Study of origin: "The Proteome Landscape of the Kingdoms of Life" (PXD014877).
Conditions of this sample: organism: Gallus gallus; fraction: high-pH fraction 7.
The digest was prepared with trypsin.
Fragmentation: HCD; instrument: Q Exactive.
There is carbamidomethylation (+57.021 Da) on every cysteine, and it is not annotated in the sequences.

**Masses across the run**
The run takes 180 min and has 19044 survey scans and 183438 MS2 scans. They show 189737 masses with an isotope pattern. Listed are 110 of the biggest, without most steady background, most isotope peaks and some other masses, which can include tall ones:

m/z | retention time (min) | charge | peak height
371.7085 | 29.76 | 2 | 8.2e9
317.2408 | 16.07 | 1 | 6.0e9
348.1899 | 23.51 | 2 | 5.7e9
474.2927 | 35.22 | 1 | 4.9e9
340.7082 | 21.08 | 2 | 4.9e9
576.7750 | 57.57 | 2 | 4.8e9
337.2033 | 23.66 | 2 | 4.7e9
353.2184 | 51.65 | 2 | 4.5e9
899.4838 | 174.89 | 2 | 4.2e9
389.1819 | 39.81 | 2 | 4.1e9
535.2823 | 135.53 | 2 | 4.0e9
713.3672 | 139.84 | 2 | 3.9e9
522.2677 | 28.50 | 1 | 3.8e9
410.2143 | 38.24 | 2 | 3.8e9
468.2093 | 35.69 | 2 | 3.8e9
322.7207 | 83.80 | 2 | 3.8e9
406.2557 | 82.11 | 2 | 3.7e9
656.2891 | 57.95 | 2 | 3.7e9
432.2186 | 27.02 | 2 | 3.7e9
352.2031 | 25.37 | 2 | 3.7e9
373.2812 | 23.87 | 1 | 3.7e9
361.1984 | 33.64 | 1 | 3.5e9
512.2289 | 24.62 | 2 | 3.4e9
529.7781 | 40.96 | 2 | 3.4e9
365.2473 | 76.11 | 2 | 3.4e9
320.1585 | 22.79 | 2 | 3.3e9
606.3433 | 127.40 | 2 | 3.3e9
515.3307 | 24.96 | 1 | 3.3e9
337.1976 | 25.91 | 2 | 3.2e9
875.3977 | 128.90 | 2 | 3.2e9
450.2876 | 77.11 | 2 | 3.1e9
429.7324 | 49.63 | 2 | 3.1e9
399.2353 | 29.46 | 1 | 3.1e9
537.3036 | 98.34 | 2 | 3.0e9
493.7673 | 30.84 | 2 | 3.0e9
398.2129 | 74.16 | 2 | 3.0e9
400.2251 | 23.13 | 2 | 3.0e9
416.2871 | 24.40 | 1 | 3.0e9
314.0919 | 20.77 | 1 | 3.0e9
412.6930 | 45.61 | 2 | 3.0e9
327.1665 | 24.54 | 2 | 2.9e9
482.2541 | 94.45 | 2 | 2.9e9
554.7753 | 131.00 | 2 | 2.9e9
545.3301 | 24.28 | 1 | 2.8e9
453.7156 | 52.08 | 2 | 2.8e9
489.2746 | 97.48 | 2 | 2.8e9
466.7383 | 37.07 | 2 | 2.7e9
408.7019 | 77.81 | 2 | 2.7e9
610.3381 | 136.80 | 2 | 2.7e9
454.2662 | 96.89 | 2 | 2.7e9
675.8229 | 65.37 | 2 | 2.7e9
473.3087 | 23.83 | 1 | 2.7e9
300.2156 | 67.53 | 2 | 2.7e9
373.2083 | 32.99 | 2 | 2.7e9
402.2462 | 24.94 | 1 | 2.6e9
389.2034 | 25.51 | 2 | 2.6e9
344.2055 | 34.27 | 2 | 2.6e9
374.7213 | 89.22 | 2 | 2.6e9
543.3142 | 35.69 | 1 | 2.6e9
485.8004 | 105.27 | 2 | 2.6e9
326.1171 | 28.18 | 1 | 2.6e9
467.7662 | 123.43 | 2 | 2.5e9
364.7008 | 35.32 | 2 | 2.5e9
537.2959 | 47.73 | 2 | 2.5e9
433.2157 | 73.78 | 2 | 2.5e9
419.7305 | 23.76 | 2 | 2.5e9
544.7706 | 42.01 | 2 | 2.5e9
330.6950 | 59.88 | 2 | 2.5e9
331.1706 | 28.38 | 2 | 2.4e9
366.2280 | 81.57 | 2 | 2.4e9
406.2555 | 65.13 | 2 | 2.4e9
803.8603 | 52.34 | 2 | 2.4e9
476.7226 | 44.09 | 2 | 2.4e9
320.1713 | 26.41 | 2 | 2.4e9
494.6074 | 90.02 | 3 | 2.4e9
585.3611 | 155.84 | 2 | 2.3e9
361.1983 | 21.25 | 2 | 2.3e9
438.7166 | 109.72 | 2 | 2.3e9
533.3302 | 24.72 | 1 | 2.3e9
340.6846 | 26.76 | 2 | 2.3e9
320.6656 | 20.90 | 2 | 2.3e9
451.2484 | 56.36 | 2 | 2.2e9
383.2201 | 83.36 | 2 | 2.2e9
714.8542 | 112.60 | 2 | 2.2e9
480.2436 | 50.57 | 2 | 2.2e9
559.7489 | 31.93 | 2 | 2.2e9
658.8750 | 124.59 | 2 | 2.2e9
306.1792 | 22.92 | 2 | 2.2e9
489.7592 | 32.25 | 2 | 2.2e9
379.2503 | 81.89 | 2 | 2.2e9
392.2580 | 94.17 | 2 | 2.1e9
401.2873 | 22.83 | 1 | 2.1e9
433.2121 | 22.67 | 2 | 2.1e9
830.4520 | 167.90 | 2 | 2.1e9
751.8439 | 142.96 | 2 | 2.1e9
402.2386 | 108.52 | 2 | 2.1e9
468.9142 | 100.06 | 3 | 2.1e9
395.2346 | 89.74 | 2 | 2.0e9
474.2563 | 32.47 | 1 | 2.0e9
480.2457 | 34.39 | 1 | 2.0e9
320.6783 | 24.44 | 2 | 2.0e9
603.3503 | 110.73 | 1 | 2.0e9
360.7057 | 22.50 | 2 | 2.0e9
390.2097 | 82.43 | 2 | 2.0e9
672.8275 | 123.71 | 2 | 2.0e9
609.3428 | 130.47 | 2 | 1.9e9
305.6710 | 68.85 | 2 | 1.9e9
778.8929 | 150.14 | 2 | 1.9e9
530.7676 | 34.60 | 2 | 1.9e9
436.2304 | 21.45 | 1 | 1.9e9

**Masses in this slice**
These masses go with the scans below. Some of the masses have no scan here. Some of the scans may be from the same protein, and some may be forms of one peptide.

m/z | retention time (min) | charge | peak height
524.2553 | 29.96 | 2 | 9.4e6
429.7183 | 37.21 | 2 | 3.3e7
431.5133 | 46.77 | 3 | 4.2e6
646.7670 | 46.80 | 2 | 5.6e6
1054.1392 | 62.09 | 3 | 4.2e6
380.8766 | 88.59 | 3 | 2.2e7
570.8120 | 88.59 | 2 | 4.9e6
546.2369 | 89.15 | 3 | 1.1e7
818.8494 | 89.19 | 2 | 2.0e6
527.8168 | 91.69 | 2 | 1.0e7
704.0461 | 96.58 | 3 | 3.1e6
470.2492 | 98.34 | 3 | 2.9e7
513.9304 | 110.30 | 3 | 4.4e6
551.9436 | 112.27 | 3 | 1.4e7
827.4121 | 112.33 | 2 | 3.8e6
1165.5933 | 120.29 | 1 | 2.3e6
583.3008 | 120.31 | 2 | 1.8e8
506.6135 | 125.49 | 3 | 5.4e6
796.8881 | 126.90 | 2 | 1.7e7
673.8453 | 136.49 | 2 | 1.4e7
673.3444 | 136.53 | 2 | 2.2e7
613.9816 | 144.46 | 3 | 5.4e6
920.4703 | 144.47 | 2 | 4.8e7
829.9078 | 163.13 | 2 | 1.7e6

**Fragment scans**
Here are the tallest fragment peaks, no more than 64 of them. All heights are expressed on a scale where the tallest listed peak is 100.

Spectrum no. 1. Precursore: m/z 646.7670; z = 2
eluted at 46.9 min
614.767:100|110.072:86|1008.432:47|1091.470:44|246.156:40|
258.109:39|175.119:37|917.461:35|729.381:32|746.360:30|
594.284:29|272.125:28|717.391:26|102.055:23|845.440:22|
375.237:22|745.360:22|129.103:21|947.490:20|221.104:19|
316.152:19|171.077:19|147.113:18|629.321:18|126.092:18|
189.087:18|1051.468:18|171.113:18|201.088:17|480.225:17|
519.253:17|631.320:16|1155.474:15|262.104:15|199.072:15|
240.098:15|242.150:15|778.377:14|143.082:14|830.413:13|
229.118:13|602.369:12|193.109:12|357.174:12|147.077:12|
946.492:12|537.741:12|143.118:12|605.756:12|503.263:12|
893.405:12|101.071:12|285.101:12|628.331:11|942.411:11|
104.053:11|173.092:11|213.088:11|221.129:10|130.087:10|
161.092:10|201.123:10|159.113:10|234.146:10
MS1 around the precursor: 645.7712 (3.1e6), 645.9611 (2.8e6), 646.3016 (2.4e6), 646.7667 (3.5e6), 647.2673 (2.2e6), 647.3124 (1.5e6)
Proposed peptide: HM[Oxidation]DDTLEMER - 0.99
From: superoxide dismutase (CYGB, Q5QRU7)
Explained peaks: 175.119 [y1], 778.377 [y6], 893.405 [y7], 1008.432 [y8], 1155.474 [y9], 285.101 [b2], 1091.470 [y9-CH4SO], 221.104 [b2-CH4SO], 614.767 [parent-CH4SO 2+], 102.055 [imm(E)], 104.053 [imm(M)], 110.072 [imm(H)]

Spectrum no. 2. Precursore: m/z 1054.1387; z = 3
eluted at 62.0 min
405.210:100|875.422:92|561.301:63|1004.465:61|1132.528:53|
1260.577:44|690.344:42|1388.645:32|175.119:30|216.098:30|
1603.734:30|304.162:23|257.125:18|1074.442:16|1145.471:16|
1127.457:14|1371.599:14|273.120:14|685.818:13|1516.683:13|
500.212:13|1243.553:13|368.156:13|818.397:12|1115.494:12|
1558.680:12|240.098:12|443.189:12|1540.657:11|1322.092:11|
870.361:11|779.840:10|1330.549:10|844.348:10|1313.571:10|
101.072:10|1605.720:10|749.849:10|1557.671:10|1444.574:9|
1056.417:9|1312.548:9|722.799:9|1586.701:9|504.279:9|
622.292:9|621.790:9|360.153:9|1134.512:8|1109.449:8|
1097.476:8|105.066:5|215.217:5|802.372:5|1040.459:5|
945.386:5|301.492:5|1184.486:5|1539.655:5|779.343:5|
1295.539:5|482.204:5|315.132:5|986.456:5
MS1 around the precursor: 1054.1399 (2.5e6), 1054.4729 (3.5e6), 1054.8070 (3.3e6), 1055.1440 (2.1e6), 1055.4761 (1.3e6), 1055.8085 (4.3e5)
Proposed peptide: SQGSTGPGGDTEAGQNLSQQQQEGQEGVTER - 0.99
From: Mediator of RNA polymerase II transcription subunit 13 (MED13L, A0A8V0X7H1)
Explained peaks: 175.119 [y1], 304.162 [y2], 405.210 [y3], 504.279 [y4], 561.301 [y5], 690.344 [y6], 818.397 [y7], 875.422 [y8], 1004.465 [y9], 1132.528 [y10], 1260.577 [y11], 1388.645 [y12], 1516.683 [y13], 1603.734 [y14], 802.372 [y14 2+], 1322.092 [y25 2+], 216.098 [b2], 273.120 [b3], 360.153 [b4], 844.348 [b10], 945.386 [b11], 1074.442 [b12], 1145.471 [b13], 1330.549 [b15], 1444.574 [b16], 1557.671 [b17], 986.456 [y9-H2O], 1115.494 [y10-NH3], 1243.553 [y11-NH3], 621.790 [y11-H2O 2+], 622.292 [y11-NH3 2+], 1371.599 [y12-NH3], 685.818 [y12-H2O 2+], 749.849 [y13-H2O 2+], 1586.701 [y14-NH3], 1313.571 [y25-NH3 2+], 443.189 [b5-H2O], 500.212 [b6-H2O], 1056.417 [b12-H2O], 1127.457 [b13-H2O], 1184.486 [b14-H2O], 1312.548 [b15-H2O], 1539.655 [b17-H2O], 1540.657 [b17-NH3], 257.125 [internal-QQ], 315.132 [internal-QEG], 101.072 [imm(Q)], 1558.680 [b17 13C]

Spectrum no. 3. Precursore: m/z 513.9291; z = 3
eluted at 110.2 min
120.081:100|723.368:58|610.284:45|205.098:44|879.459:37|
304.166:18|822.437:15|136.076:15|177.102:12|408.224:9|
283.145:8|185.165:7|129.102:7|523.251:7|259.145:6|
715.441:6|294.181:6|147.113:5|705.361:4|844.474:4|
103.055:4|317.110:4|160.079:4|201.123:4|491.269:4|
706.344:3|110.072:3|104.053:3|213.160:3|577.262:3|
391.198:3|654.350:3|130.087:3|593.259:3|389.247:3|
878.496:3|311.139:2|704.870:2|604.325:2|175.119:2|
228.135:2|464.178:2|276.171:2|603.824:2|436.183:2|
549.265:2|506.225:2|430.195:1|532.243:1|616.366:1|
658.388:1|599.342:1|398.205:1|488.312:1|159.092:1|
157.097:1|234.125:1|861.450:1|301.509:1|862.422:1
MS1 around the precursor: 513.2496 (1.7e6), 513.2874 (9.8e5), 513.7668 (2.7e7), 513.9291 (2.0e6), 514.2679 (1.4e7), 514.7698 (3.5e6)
Proposed peptide: MTTGPAHWELLQR - 0.80
From: omega-amidase (NIT2, A0A8V0XVD3), if the peptide is right
Explained peaks: 175.119 [y1], 658.388 [y5], 844.474 [y6], 491.269 [y7 2+], 603.824 [y10 2+], 654.350 [y11 2+], 704.870 [y12 2+], 506.225 [b9 2+], 205.098 [a2], 104.053 [imm(M)], 110.072 [imm(H)], 159.092 [imm(W)], 604.325 [y10 2+ 13C]

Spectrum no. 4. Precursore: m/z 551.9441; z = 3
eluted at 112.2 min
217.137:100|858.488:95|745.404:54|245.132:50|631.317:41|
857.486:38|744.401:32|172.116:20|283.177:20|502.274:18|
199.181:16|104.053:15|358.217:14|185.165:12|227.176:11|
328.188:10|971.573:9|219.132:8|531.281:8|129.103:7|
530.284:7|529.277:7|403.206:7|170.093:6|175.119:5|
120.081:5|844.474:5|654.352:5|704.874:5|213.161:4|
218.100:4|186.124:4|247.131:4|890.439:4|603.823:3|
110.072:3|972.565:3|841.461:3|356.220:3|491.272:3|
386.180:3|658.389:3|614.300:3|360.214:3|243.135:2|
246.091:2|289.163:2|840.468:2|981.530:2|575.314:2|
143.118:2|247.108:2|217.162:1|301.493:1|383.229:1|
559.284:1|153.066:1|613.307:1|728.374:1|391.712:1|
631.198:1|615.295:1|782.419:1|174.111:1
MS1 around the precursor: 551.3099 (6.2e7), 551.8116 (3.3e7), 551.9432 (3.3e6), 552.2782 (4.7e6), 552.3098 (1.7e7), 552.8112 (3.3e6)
Proposed peptide: NMTTGPAHWELLQR - 0.90
From: omega-amidase (NIT2, A0A8V0XVD3)
Explained peaks: 175.119 [y1], 658.389 [y5], 844.474 [y6], 981.530 [y7], 491.272 [y7 2+], 575.314 [y9 2+], 603.823 [y10 2+], 654.352 [y11 2+], 704.874 [y12 2+], 246.091 [b2], 218.100 [a2], 104.053 [imm(M)], 110.072 [imm(H)]

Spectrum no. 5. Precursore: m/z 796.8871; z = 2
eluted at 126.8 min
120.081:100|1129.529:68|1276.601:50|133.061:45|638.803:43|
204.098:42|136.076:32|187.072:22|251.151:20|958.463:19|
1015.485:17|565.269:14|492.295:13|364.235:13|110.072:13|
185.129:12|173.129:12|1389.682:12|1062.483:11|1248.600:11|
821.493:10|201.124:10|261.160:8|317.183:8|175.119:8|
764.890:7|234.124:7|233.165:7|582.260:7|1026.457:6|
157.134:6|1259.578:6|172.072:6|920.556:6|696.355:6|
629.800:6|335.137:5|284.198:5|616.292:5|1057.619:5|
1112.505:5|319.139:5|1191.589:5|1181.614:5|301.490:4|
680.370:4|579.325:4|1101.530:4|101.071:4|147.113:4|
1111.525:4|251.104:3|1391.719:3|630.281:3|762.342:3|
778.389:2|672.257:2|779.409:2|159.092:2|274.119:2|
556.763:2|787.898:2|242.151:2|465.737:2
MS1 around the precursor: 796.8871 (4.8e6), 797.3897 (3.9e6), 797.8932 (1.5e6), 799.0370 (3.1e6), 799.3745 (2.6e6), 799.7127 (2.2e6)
Proposed peptide: LHLQSTDYGNFLAN - 0.95
From: V-type proton ATPase subunit (ATP6V0D1, A0A8V0ZJC4)
Explained peaks: 133.061 [y1], 204.098 [y2], 317.183 [y3], 251.151 [b2], 364.235 [b3], 492.295 [b4], 579.325 [b5], 680.370 [b6], 958.463 [b8], 1015.485 [b9], 1129.529 [b10], 565.269 [b10 2+], 1276.601 [b11], 638.803 [b11 2+], 1389.682 [b12], 187.072 [y2-NH3], 1111.525 [b10-H2O], 1112.505 [b10-NH3], 1259.578 [b11-NH3], 629.800 [b11-H2O 2+], 1101.530 [a10], 1248.600 [a11], 157.134 [internal-LA-CO], 172.072 [internal-GN], 185.129 [internal-LA], 233.165 [internal-FL-CO], 242.151 [internal-LQ], 261.160 [internal-FL], 319.139 [internal-GNF], 335.137 [internal-YGN], 101.071 [imm(Q)], 110.072 [imm(H)], 120.081 [imm(F)], 136.076 [imm(Y)]

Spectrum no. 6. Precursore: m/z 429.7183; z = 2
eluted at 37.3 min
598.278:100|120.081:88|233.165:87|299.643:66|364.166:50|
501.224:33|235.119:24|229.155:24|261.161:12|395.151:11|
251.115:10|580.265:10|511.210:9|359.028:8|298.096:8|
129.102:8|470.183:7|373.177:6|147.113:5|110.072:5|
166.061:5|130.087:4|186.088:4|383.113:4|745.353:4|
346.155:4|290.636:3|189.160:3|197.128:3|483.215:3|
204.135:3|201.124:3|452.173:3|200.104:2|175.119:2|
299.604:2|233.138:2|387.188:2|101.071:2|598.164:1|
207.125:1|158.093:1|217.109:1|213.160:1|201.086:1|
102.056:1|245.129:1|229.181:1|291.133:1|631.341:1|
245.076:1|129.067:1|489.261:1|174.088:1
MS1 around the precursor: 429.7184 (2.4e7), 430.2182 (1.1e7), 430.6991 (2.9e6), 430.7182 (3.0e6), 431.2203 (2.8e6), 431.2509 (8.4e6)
Proposed peptide: LFPHCGK - 0.99
From: V-type proton ATPase subunit (ATP6V0D1, A0A8V0ZJC4)
Explained peaks: 147.113 [y1], 204.135 [y2], 364.166 [y3], 501.224 [y4], 251.115 [y4 2+], 598.278 [y5], 299.643 [y5 2+], 745.353 [y6], 373.177 [y6 2+], 261.161 [b2], 129.102 [y1-H2O], 130.087 [y1-NH3], 346.155 [y3-H2O], 483.215 [y4-H2O], 233.165 [a2], 207.125 [internal-PH-CO], 235.119 [internal-PH], 245.129 [internal-FP], 298.096 [internal-HC], 395.151 [internal-PHC], 452.173 [internal-PHCG], 110.072 [imm(H)], 120.081 [imm(F)]

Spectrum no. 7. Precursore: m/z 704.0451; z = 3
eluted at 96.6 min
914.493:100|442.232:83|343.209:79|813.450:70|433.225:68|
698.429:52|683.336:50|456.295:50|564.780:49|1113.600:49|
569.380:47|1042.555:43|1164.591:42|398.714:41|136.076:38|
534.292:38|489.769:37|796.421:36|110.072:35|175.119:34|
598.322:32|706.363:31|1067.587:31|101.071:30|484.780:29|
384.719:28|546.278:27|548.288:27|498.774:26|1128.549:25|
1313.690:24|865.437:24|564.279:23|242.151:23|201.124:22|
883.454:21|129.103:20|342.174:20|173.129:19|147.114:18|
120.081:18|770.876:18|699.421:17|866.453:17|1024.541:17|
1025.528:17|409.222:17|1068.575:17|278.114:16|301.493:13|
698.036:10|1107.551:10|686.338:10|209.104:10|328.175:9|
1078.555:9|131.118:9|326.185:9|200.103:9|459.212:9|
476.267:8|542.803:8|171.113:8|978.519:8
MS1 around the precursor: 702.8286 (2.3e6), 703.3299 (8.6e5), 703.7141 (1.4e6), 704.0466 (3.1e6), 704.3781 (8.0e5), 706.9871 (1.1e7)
Proposed peptide: ASLHHHISIAQTDELLPAR with an M+1 precursor - 0.99
From: Mediator of RNA polymerase II transcription subunit 13 (MED13L, A0A8V0X7H1)
Explained peaks: 175.119 [y1], 343.209 [y3], 456.295 [y4], 569.380 [y5], 698.429 [y6], 813.450 [y7], 914.493 [y8], 1042.555 [y9], 1113.600 [y10], 1313.690 [y12], 409.222 [b4], 546.278 [b5], 683.336 [b6], 342.174 [b6 2+], 796.421 [b7], 398.714 [b7 2+], 883.454 [b8], 442.232 [b8 2+], 498.774 [b9 2+], 1067.587 [b10], 534.292 [b10 2+], 598.322 [b11 2+], 706.363 [b13 2+], 770.876 [b14 2+], 326.185 [y3-NH3], 1024.541 [y9-H2O], 1025.528 [y9-NH3], 548.288 [y10-H2O 2+], 865.437 [b8-H2O], 433.225 [b8-H2O 2+], 978.519 [b9-H2O], 489.769 [b9-H2O 2+], 698.036 [parent-NH3 3+], 173.129 [internal-SL-CO], 200.103 [internal-AQ], 201.124 [internal-SL], 459.212 [internal-TDEL], 101.071 [imm(Q)], 110.072 [imm(H)]

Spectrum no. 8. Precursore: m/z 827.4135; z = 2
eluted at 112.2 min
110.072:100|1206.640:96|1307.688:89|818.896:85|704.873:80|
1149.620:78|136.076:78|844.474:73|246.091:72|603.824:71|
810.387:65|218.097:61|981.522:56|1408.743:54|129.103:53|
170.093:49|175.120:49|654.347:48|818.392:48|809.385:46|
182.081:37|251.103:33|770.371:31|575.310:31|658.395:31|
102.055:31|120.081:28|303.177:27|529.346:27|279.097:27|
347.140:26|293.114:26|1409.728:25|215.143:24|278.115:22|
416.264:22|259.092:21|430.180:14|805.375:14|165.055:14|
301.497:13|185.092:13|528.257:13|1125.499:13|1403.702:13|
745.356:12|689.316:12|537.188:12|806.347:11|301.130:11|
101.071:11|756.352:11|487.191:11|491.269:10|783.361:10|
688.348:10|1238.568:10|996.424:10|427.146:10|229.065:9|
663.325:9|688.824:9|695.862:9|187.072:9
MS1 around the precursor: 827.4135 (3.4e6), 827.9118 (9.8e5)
The same neutral mass as scan 4, at another charge and at about the same time. Shared peaks include scan 4's y5, y6, y7, y7 2+, y9 2+, y10 2+, y11 2+ and y12 2+.
Proposed peptide: NMTTGPAHWELLQR - 0.99
From: omega-amidase (NIT2, A0A8V0XVD3)
Explained peaks: 175.120 [y1], 303.177 [y2], 416.264 [y3], 529.346 [y4], 658.395 [y5], 844.474 [y6], 981.522 [y7], 491.269 [y7 2+], 1149.620 [y9], 575.310 [y9 2+], 1206.640 [y10], 603.824 [y10 2+], 1307.688 [y11], 654.347 [y11 2+], 1408.743 [y12], 704.873 [y12 2+], 246.091 [b2], 347.140 [b3], 996.424 [b9], 1238.568 [b11], 695.862 [y12-H2O 2+], 229.065 [b2-NH3], 430.180 [b4-H2O], 487.191 [b5-H2O], 218.097 [a2], 818.896 [parent-NH3 2+], 101.071 [imm(Q)], 102.055 [imm(E)], 110.072 [imm(H)]

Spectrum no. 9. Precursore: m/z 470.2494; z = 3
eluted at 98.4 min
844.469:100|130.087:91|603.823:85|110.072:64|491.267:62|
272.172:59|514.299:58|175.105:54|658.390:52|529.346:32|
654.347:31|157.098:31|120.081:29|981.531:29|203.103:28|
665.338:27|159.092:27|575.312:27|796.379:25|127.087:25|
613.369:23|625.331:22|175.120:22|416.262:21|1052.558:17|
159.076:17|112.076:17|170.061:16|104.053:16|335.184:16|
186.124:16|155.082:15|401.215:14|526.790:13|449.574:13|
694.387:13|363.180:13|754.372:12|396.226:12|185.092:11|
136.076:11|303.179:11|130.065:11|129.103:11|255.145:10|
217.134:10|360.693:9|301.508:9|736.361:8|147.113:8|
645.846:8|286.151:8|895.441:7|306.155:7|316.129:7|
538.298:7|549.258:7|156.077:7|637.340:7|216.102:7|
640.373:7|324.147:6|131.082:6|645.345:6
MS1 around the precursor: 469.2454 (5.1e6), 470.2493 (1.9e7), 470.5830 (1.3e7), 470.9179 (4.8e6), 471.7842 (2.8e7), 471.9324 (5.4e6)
Relative to scan 4, the neutral mass is about 245.08 Da lighter. Recurring here: that scan's y1, y5, y6, y7, y7 2+, y9 2+, y10 2+ and y11 2+.
Proposed peptide: TTGPAHWELLQR - 0.99
From: omega-amidase (NIT2, A0A8V0XVD3)
Explained peaks: 175.120 [y1], 303.179 [y2], 416.262 [y3], 529.346 [y4], 658.390 [y5], 844.469 [y6], 981.531 [y7], 491.267 [y7 2+], 1052.558 [y8], 526.790 [y8 2+], 575.312 [y9 2+], 603.823 [y10 2+], 654.347 [y11 2+], 203.103 [b2], 286.151 [y2-NH3], 640.373 [y5-H2O], 645.345 [y11-H2O 2+], 185.092 [b2-H2O], 175.105 [a2], 127.087 [internal-GP-CO], 131.082 [internal-TG-CO], 155.082 [internal-GP], 159.076 [internal-TG], 306.155 [internal-PAH], 316.129 [internal-WE], 324.147 [internal-HW], 363.180 [internal-GPAH], 110.072 [imm(H)], 159.092 [imm(W)], 645.846 [y11-H2O 2+ 13C]

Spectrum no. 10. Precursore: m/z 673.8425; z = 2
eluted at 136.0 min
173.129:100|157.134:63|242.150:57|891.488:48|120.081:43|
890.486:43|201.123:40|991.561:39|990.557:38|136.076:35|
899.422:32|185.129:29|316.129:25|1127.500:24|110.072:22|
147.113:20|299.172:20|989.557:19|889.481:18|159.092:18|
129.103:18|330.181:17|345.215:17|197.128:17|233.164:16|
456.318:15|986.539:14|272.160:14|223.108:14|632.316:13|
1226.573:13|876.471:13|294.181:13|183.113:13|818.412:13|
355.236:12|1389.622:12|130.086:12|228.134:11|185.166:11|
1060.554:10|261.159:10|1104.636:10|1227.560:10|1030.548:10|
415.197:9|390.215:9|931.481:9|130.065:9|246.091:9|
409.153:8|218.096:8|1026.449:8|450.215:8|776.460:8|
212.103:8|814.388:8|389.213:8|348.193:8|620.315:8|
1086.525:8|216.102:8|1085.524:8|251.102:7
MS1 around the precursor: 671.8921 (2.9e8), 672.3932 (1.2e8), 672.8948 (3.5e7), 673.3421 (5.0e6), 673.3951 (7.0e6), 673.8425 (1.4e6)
Proposed peptide: WEVLWSEAPTK with an M+1 precursor - 0.80
From: F-box and leucine rich repeat protein 4 (FBXL4, A0A8V0XJK1), if the peptide is right
Explained peaks: 147.113 [y1], 345.215 [y3], 632.316 [y6], 818.412 [y7], 931.481 [y8], 1030.548 [y9], 316.129 [b2], 415.197 [b3], 129.103 [y1-H2O], 130.086 [y1-NH3], 159.092 [imm(W)]

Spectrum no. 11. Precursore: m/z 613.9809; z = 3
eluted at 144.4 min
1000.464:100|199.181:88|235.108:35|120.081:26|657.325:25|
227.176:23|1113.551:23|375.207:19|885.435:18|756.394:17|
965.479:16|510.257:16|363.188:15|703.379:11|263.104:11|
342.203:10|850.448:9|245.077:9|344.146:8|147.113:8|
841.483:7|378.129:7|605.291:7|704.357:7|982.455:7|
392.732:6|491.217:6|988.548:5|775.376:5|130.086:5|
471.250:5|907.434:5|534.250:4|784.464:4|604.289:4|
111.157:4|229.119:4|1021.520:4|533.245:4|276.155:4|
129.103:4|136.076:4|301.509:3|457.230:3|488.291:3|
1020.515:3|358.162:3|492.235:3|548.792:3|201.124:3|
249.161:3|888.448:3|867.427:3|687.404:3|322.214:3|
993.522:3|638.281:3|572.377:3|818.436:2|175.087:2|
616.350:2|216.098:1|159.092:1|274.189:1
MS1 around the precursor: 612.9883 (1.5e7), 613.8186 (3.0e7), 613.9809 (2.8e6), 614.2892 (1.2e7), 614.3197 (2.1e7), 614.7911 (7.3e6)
Proposed peptide: LYNTCTVFGPDGAILAK - 0.90
From: omega-amidase (NIT2, A0A8V0XVD3)
Explained peaks: 147.113 [y1], 572.377 [y6], 687.404 [y7], 784.464 [y8], 392.732 [y8 2+], 841.483 [y9], 988.548 [y10], 129.103 [y1-H2O], 130.086 [y1-NH3], 201.124 [y2-NH3], 249.161 [a2], 120.081 [imm(F)], 136.076 [imm(Y)]
Probable second peptide in the scan: LLDEVFFSEK (2+, m/z 613.82): 227.176 [b2], 276.155 [y2], 342.203 [b3], 363.188 [y3], 471.250 [b4], 510.257 [y4], 657.325 [y5], 756.394 [y6], 885.435 [y7], 1000.464 [y8], 1113.551 [y9]

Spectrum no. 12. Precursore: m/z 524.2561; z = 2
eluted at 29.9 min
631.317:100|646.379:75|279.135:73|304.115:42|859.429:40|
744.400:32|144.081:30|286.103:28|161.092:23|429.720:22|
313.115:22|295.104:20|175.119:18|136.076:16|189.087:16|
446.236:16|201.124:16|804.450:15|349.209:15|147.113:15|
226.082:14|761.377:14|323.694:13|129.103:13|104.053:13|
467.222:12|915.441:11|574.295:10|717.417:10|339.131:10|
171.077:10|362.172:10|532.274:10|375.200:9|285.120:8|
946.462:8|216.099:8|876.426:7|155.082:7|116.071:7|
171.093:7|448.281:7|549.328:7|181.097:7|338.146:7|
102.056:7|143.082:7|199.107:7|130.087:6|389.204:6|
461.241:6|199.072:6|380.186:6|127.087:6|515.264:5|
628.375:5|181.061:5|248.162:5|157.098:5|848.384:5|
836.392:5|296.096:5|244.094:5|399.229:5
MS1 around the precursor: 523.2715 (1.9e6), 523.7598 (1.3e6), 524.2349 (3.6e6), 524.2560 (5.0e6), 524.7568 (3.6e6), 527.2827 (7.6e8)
Proposed peptide: TSDIGQAAER - 0.99
From: Mediator of RNA polymerase II transcription subunit 13 (MED13L, A0A8V0X7H1)
Explained peaks: 175.119 [y1], 375.200 [y3], 446.236 [y4], 574.295 [y5], 631.317 [y6], 744.400 [y7], 859.429 [y8], 946.462 [y9], 189.087 [b2], 304.115 [b3], 279.135 [y5-NH3 2+], 171.077 [b2-H2O], 286.103 [b3-H2O], 161.092 [a2], 143.082 [internal-AA], 102.056 [imm(E)]
Probable second peptide in the scan: ENSAPTVTTK (2+, m/z 524.27): 147.113 [y1], 244.094 [b2], 248.162 [y2], 349.209 [y3], 448.281 [y4], 549.328 [y5], 646.379 [y6], 717.417 [y7], 804.450 [y8]

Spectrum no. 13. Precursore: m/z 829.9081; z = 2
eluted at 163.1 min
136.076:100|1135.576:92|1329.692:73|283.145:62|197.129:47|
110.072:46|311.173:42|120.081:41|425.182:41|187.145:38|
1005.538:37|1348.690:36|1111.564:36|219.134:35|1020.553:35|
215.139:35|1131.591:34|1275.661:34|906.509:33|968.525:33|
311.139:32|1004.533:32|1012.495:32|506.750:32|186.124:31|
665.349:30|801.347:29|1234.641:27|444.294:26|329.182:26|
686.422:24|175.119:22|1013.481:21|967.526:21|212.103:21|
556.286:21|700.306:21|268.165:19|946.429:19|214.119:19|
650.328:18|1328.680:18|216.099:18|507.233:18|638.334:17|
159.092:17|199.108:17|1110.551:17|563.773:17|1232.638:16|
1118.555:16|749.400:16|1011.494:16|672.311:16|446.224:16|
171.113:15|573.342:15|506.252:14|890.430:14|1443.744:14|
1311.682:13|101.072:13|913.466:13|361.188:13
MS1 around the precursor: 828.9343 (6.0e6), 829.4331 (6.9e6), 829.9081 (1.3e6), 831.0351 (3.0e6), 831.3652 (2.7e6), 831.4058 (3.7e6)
Proposed peptide: YFNVDNGYLEGLVR - 0.99
From: V-type proton ATPase subunit (ATP6V0D1, A0A8V0ZJC4)
Explained peaks: 175.119 [y1], 444.294 [y4], 573.342 [y5], 686.422 [y6], 906.509 [y8], 1020.553 [y9], 1135.576 [y10], 1234.641 [y11], 1348.690 [y12], 311.139 [b2], 425.182 [b3], 1118.555 [y10-NH3], 507.233 [b4-NH3], 283.145 [a2], 361.188 [internal-FNV], 120.081 [imm(F)], 136.076 [imm(Y)]

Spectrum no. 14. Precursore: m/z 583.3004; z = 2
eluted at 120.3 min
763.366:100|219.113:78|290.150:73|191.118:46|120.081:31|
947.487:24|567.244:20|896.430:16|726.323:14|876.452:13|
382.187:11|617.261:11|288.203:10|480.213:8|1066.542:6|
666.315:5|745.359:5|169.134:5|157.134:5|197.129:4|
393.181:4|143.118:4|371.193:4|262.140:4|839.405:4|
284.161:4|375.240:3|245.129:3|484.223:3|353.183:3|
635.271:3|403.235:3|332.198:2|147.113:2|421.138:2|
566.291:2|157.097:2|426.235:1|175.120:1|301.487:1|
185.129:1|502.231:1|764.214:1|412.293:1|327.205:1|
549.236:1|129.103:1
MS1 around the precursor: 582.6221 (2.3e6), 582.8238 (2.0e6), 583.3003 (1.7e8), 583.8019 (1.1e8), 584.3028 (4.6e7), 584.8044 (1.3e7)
Proposed peptide: VGLGICYDIR - 0.90
From: omega-amidase (NIT2, A0A8V0XVD3)
Explained peaks: 175.120 [y1], 288.203 [y2], 403.235 [y3], 566.291 [y4], 726.323 [y5], 839.405 [y6], 896.430 [y7], 1066.542 [y9], 157.097 [b2], 327.205 [b4], 763.366 [b7], 745.359 [b7-H2O], 129.103 [a2]

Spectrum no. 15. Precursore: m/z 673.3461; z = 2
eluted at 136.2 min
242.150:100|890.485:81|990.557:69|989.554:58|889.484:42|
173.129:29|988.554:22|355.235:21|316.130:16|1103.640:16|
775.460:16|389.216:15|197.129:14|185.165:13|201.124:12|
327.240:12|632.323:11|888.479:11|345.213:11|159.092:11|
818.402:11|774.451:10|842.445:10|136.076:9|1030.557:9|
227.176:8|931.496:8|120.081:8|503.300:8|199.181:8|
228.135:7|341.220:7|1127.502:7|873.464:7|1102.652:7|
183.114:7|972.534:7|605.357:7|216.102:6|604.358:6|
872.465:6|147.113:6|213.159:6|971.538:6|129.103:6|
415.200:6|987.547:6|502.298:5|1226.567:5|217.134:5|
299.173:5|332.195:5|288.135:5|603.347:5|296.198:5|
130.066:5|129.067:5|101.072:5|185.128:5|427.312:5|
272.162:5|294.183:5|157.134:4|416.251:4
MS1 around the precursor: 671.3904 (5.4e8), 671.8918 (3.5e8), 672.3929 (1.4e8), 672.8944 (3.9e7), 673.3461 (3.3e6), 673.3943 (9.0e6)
Proposed peptide: WEVLWSEAPTK - 0.90
From: F-box and leucine rich repeat protein 4 (FBXL4, A0A8V0XJK1)
Explained peaks: 147.113 [y1], 345.213 [y3], 416.251 [y4], 632.323 [y6], 818.402 [y7], 931.496 [y8], 1030.557 [y9], 316.130 [b2], 415.200 [b3], 129.103 [y1-H2O], 288.135 [a2], 159.092 [imm(W)]

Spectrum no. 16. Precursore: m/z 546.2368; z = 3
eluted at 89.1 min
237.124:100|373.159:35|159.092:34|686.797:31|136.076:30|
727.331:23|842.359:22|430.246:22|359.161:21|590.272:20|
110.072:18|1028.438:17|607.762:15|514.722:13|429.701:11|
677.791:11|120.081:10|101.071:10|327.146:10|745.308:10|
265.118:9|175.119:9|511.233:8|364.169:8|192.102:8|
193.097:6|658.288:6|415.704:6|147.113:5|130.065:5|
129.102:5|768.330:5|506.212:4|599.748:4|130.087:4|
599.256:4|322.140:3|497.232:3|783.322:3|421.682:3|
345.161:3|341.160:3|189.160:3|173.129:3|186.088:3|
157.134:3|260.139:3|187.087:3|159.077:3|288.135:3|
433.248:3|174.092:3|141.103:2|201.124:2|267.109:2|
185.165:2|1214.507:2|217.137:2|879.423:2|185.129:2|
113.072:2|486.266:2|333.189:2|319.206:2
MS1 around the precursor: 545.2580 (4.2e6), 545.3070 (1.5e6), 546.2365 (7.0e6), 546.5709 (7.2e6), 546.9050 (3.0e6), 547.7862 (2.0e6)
Proposed peptide: TYGTWWDHCPSAR - 0.99
From: F-box and leucine rich repeat protein 4 (FBXL4, A0A8V0XJK1)
Explained peaks: 175.119 [y1], 333.189 [y3], 430.246 [y4], 590.272 [y5], 727.331 [y6], 364.169 [y6 2+], 842.359 [y7], 421.682 [y7 2+], 1028.438 [y8], 514.722 [y8 2+], 1214.507 [y9], 607.762 [y9 2+], 658.288 [y10 2+], 686.797 [y11 2+], 768.330 [y12 2+], 265.118 [b2], 322.140 [b3], 506.212 [y8-NH3 2+], 677.791 [y11-H2O 2+], 237.124 [a2], 159.077 [internal-GT], 260.139 [internal-TW-CO], 288.135 [internal-TW], 110.072 [imm(H)], 136.076 [imm(Y)], 159.092 [imm(W)]

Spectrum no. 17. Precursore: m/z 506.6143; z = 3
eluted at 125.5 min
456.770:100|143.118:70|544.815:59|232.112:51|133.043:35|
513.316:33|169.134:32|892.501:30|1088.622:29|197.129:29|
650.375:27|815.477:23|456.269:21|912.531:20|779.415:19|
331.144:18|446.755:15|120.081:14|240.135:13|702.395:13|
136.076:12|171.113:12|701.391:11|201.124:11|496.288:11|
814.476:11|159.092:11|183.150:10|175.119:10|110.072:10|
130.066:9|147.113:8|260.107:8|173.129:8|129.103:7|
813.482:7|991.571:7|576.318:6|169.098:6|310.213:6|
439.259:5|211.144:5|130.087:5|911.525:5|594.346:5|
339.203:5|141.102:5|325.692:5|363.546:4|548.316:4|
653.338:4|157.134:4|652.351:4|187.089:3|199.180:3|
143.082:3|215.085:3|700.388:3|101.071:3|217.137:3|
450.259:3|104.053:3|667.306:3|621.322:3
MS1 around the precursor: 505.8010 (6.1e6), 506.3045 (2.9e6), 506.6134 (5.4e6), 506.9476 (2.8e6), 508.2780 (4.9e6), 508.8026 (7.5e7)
Proposed peptide: GICVPVLEHPQLR - 0.99
From: NOP2/Sun RNA methyltransferase 6 (NSUN6, A0A8V0XU05)
Explained peaks: 175.119 [y1], 513.316 [y4], 650.375 [y5], 325.692 [y5 2+], 779.415 [y6], 892.501 [y7], 446.755 [y7 2+], 991.571 [y8], 496.288 [y8 2+], 1088.622 [y9], 544.815 [y9 2+], 594.346 [y10 2+], 171.113 [b2], 331.144 [b3], 143.118 [a2], 310.213 [internal-PVL], 339.203 [internal-PQL], 439.259 [internal-PVLE], 576.318 [internal-PVLEH], 101.071 [imm(Q)], 110.072 [imm(H)], 133.043 [imm(C(cam))]

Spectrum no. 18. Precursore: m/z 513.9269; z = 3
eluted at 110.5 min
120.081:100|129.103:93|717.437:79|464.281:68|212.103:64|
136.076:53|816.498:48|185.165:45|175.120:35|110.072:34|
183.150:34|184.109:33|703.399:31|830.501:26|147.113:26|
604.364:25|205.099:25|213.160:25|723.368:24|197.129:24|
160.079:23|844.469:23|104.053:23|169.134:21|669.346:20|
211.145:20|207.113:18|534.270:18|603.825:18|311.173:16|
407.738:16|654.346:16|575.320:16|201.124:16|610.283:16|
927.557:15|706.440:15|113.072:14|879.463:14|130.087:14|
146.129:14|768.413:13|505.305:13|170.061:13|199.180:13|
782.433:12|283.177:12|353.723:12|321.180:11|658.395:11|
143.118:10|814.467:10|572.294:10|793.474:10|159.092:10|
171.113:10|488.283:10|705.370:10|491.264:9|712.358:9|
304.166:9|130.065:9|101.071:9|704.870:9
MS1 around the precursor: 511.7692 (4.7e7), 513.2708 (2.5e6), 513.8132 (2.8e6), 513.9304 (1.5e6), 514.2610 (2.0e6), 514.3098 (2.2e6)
Compared with scan 4, the neutral mass is about 114.05 Da lighter. Shared peaks include that scan's y1, y5, y6, y7 2+, y9 2+, y10 2+, y11 2+ and y12 2+.
Proposed peptide: MTTGPAHWELLQR - 0.90
From: omega-amidase (NIT2, A0A8V0XVD3)
Explained peaks: 175.120 [y1], 658.395 [y5], 844.469 [y6], 491.264 [y7 2+], 575.320 [y9 2+], 603.825 [y10 2+], 654.346 [y11 2+], 704.870 [y12 2+], 321.180 [y5-NH3 2+], 205.099 [a2], 101.071 [imm(Q)], 104.053 [imm(M)], 110.072 [imm(H)], 159.092 [imm(W)], 705.370 [y12 2+ 13C]

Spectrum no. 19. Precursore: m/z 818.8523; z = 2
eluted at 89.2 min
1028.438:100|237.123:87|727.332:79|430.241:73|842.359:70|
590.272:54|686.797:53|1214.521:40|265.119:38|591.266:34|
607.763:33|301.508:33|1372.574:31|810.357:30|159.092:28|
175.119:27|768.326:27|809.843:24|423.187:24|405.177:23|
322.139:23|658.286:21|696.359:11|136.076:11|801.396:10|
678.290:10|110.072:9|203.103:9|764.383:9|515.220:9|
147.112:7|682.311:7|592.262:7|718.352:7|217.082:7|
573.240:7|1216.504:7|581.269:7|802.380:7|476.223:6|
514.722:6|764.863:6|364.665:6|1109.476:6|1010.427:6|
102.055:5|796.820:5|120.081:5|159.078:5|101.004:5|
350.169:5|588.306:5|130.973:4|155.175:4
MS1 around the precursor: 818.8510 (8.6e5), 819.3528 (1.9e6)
The same neutral mass as scan 16, in a different charge state and at about the same time. Recurring here: that scan's y7, y8, y8 2+, y9, y9 2+, y10 2+, y11 2+ and y12 2+.
Proposed peptide: TYGTWWDHCPSAR - 0.99
From: F-box and leucine rich repeat protein 4 (FBXL4, A0A8V0XJK1)
Explained peaks: 175.119 [y1], 430.241 [y4], 590.272 [y5], 727.332 [y6], 842.359 [y7], 1028.438 [y8], 514.722 [y8 2+], 1214.521 [y9], 607.763 [y9 2+], 658.286 [y10 2+], 1372.574 [y11], 686.797 [y11 2+], 768.326 [y12 2+], 265.119 [b2], 322.139 [b3], 423.187 [b4], 573.240 [y5-NH3], 1010.427 [y8-H2O], 678.290 [y11-NH3 2+], 405.177 [b4-H2O], 515.220 [b8-H2O 2+], 237.123 [a2], 809.843 [parent-H2O 2+], 159.078 [internal-GT], 110.072 [imm(H)], 136.076 [imm(Y)], 159.092 [imm(W)]

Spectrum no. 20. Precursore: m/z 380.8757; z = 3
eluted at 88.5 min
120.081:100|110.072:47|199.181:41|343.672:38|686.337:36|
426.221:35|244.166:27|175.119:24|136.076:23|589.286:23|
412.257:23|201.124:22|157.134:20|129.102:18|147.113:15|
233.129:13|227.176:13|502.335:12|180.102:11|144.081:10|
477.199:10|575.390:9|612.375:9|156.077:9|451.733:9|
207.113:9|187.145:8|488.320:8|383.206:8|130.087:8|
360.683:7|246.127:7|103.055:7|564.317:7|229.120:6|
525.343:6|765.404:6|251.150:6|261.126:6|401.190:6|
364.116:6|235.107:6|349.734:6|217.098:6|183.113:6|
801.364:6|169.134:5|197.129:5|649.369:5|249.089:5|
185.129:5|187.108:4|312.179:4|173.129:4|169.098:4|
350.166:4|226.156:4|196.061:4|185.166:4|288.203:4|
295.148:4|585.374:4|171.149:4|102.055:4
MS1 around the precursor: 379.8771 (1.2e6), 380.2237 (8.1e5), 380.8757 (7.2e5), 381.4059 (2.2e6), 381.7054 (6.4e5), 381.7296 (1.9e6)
Proposed peptide: LLLDPYGGHR - 0.99
From: Mediator of RNA polymerase II transcription subunit 13 (MED13L, A0A8V0X7H1)
Explained peaks: 175.119 [y1], 312.179 [y2], 426.221 [y4], 589.286 [y5], 295.148 [y5 2+], 686.337 [y6], 343.672 [y6 2+], 801.364 [y7], 401.190 [y7 2+], 227.176 [b2], 199.181 [a2], 110.072 [imm(H)], 136.076 [imm(Y)]

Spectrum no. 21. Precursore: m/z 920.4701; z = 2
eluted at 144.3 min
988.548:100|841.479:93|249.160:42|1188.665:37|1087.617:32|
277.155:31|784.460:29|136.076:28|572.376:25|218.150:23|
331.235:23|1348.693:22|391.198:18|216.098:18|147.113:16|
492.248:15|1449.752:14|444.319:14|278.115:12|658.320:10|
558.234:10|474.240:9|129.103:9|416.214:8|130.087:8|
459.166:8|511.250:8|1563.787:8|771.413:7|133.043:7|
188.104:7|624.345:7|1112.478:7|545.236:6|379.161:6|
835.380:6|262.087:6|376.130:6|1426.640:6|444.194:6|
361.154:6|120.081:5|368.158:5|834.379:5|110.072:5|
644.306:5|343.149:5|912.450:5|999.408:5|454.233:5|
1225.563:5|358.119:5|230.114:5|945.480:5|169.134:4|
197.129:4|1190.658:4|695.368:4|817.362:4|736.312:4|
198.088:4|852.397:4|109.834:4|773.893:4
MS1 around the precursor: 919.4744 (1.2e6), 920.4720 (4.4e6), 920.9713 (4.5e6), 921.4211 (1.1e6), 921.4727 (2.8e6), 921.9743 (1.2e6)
Same neutral mass as scan 11, in a different charge state and at about the same time. Shared peaks include scan 11's y1, y6, y8, y9 and y10.
Proposed peptide: LYNTCTVFGPDGAILAK - 0.99
From: omega-amidase (NIT2, A0A8V0XVD3)
Explained peaks: 147.113 [y1], 218.150 [y2], 331.235 [y3], 444.319 [y4], 572.376 [y6], 784.460 [y8], 841.479 [y9], 988.548 [y10], 1087.617 [y11], 1188.665 [y12], 1348.693 [y13], 1449.752 [y14], 1563.787 [y15], 277.155 [b2], 391.198 [b3], 492.248 [b4], 852.397 [b7], 129.103 [y1-H2O], 130.087 [y1-NH3], 474.240 [b4-H2O], 834.379 [b7-H2O], 249.160 [a2], 188.104 [internal-NT-CO], 198.088 [internal-NT-H2O], 216.098 [internal-NT], 262.087 [internal-TC], 278.115 [internal-YN], 358.119 [internal-NTC-H2O], 361.154 [internal-CTV], 376.130 [internal-NTC], 379.161 [internal-YNT], 454.233 [internal-PDGAI], 120.081 [imm(F)], 133.043 [imm(C(cam))], 136.076 [imm(Y)]

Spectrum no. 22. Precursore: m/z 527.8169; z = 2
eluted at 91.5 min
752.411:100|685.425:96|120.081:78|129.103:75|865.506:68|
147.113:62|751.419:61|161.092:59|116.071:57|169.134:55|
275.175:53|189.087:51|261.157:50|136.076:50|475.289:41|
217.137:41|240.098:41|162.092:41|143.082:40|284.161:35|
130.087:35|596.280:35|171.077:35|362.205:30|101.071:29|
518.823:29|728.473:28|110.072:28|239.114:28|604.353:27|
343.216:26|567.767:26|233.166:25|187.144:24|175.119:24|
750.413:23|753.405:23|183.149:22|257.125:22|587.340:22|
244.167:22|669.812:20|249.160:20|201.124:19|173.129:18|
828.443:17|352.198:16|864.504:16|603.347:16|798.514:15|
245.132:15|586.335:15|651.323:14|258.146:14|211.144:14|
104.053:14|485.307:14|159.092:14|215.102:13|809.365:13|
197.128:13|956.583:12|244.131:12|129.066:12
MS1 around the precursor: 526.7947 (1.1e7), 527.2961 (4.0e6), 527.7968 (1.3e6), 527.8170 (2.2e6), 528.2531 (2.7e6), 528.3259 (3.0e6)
Proposed peptide: QQIPILSQK - 0.99
From: omega-amidase (NIT2, A0A8V0XVD3)
Explained peaks: 147.113 [y1], 275.175 [y2], 362.205 [y3], 475.289 [y4], 685.425 [y6], 343.216 [y6 2+], 798.514 [y7], 257.125 [b2], 129.103 [y1-H2O], 130.087 [y1-NH3], 258.146 [y2-NH3], 239.114 [b2-H2O], 240.098 [b2-NH3], 352.198 [b3-H2O], 101.071 [a1]

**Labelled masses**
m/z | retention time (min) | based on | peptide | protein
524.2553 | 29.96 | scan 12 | TSDIGQAAER | MED13L
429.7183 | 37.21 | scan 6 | LFPHCGK | ATP6V0D1
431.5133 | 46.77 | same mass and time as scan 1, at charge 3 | HM[Oxidation]DDTLEMER | CYGB
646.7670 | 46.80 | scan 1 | HM[Oxidation]DDTLEMER | CYGB
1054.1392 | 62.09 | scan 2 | SQGSTGPGGDTEAGQNLSQQQQEGQEGVTER | MED13L
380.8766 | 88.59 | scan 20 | LLLDPYGGHR | MED13L
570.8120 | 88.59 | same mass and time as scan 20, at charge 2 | LLLDPYGGHR | MED13L
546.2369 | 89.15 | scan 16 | TYGTWWDHCPSAR | FBXL4
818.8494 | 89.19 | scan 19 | TYGTWWDHCPSAR | FBXL4
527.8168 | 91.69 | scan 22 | QQIPILSQK | NIT2
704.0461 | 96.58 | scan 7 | ASLHHHISIAQTDELLPAR with an M+1 precursor | MED13L
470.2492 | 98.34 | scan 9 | TTGPAHWELLQR | NIT2
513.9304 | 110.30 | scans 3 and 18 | MTTGPAHWELLQR | NIT2
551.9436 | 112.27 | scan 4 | NMTTGPAHWELLQR | NIT2
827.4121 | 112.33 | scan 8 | NMTTGPAHWELLQR | NIT2
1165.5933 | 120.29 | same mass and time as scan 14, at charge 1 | VGLGICYDIR | NIT2
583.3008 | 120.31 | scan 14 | VGLGICYDIR | NIT2
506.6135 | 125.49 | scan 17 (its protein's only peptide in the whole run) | GICVPVLEHPQLR | NSUN6 (rests on one peptide)
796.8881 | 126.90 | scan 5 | LHLQSTDYGNFLAN | ATP6V0D1
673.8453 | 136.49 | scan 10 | WEVLWSEAPTK with an M+1 precursor (uncertain) | FBXL4, if the peptide is right
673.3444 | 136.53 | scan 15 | WEVLWSEAPTK | FBXL4
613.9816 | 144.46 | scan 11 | LYNTCTVFGPDGAILAK | NIT2
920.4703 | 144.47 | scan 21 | LYNTCTVFGPDGAILAK | NIT2
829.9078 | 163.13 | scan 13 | YFNVDNGYLEGLVR | ATP6V0D1

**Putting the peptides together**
- Scans 2, 7, 12 and 20: 4 peptides of Mediator of RNA polymerase II transcription subunit 13 (MED13L, A0A8V0X7H1). These scans cover residues 1189-1198, 1407-1416, 1633-1663 and 2136-2154 of its 2216 residues.
- Scans 4, 8, 9, 11, 14, 18, 21 and 22: 6 peptides of omega-amidase (NIT2, A0A8V0XVD3). These scans cover residues 106-122, 161-170, 193-206 and 269-277 of its 288 residues. Scan 3 may belong here too.
- Scans 5, 6 and 13: 3 peptides of V-type proton ATPase subunit (ATP6V0D1, A0A8V0ZJC4). These scans cover residues 8-21, 47-60 and 238-244 of its 349 residues.
- Scans 15, 16 and 19: 2 peptides of F-box and leucine rich repeat protein 4 (FBXL4, A0A8V0XJK1). These scans cover residues 98-110 and 171-181 of its 640 residues. Scan 10 may belong here too.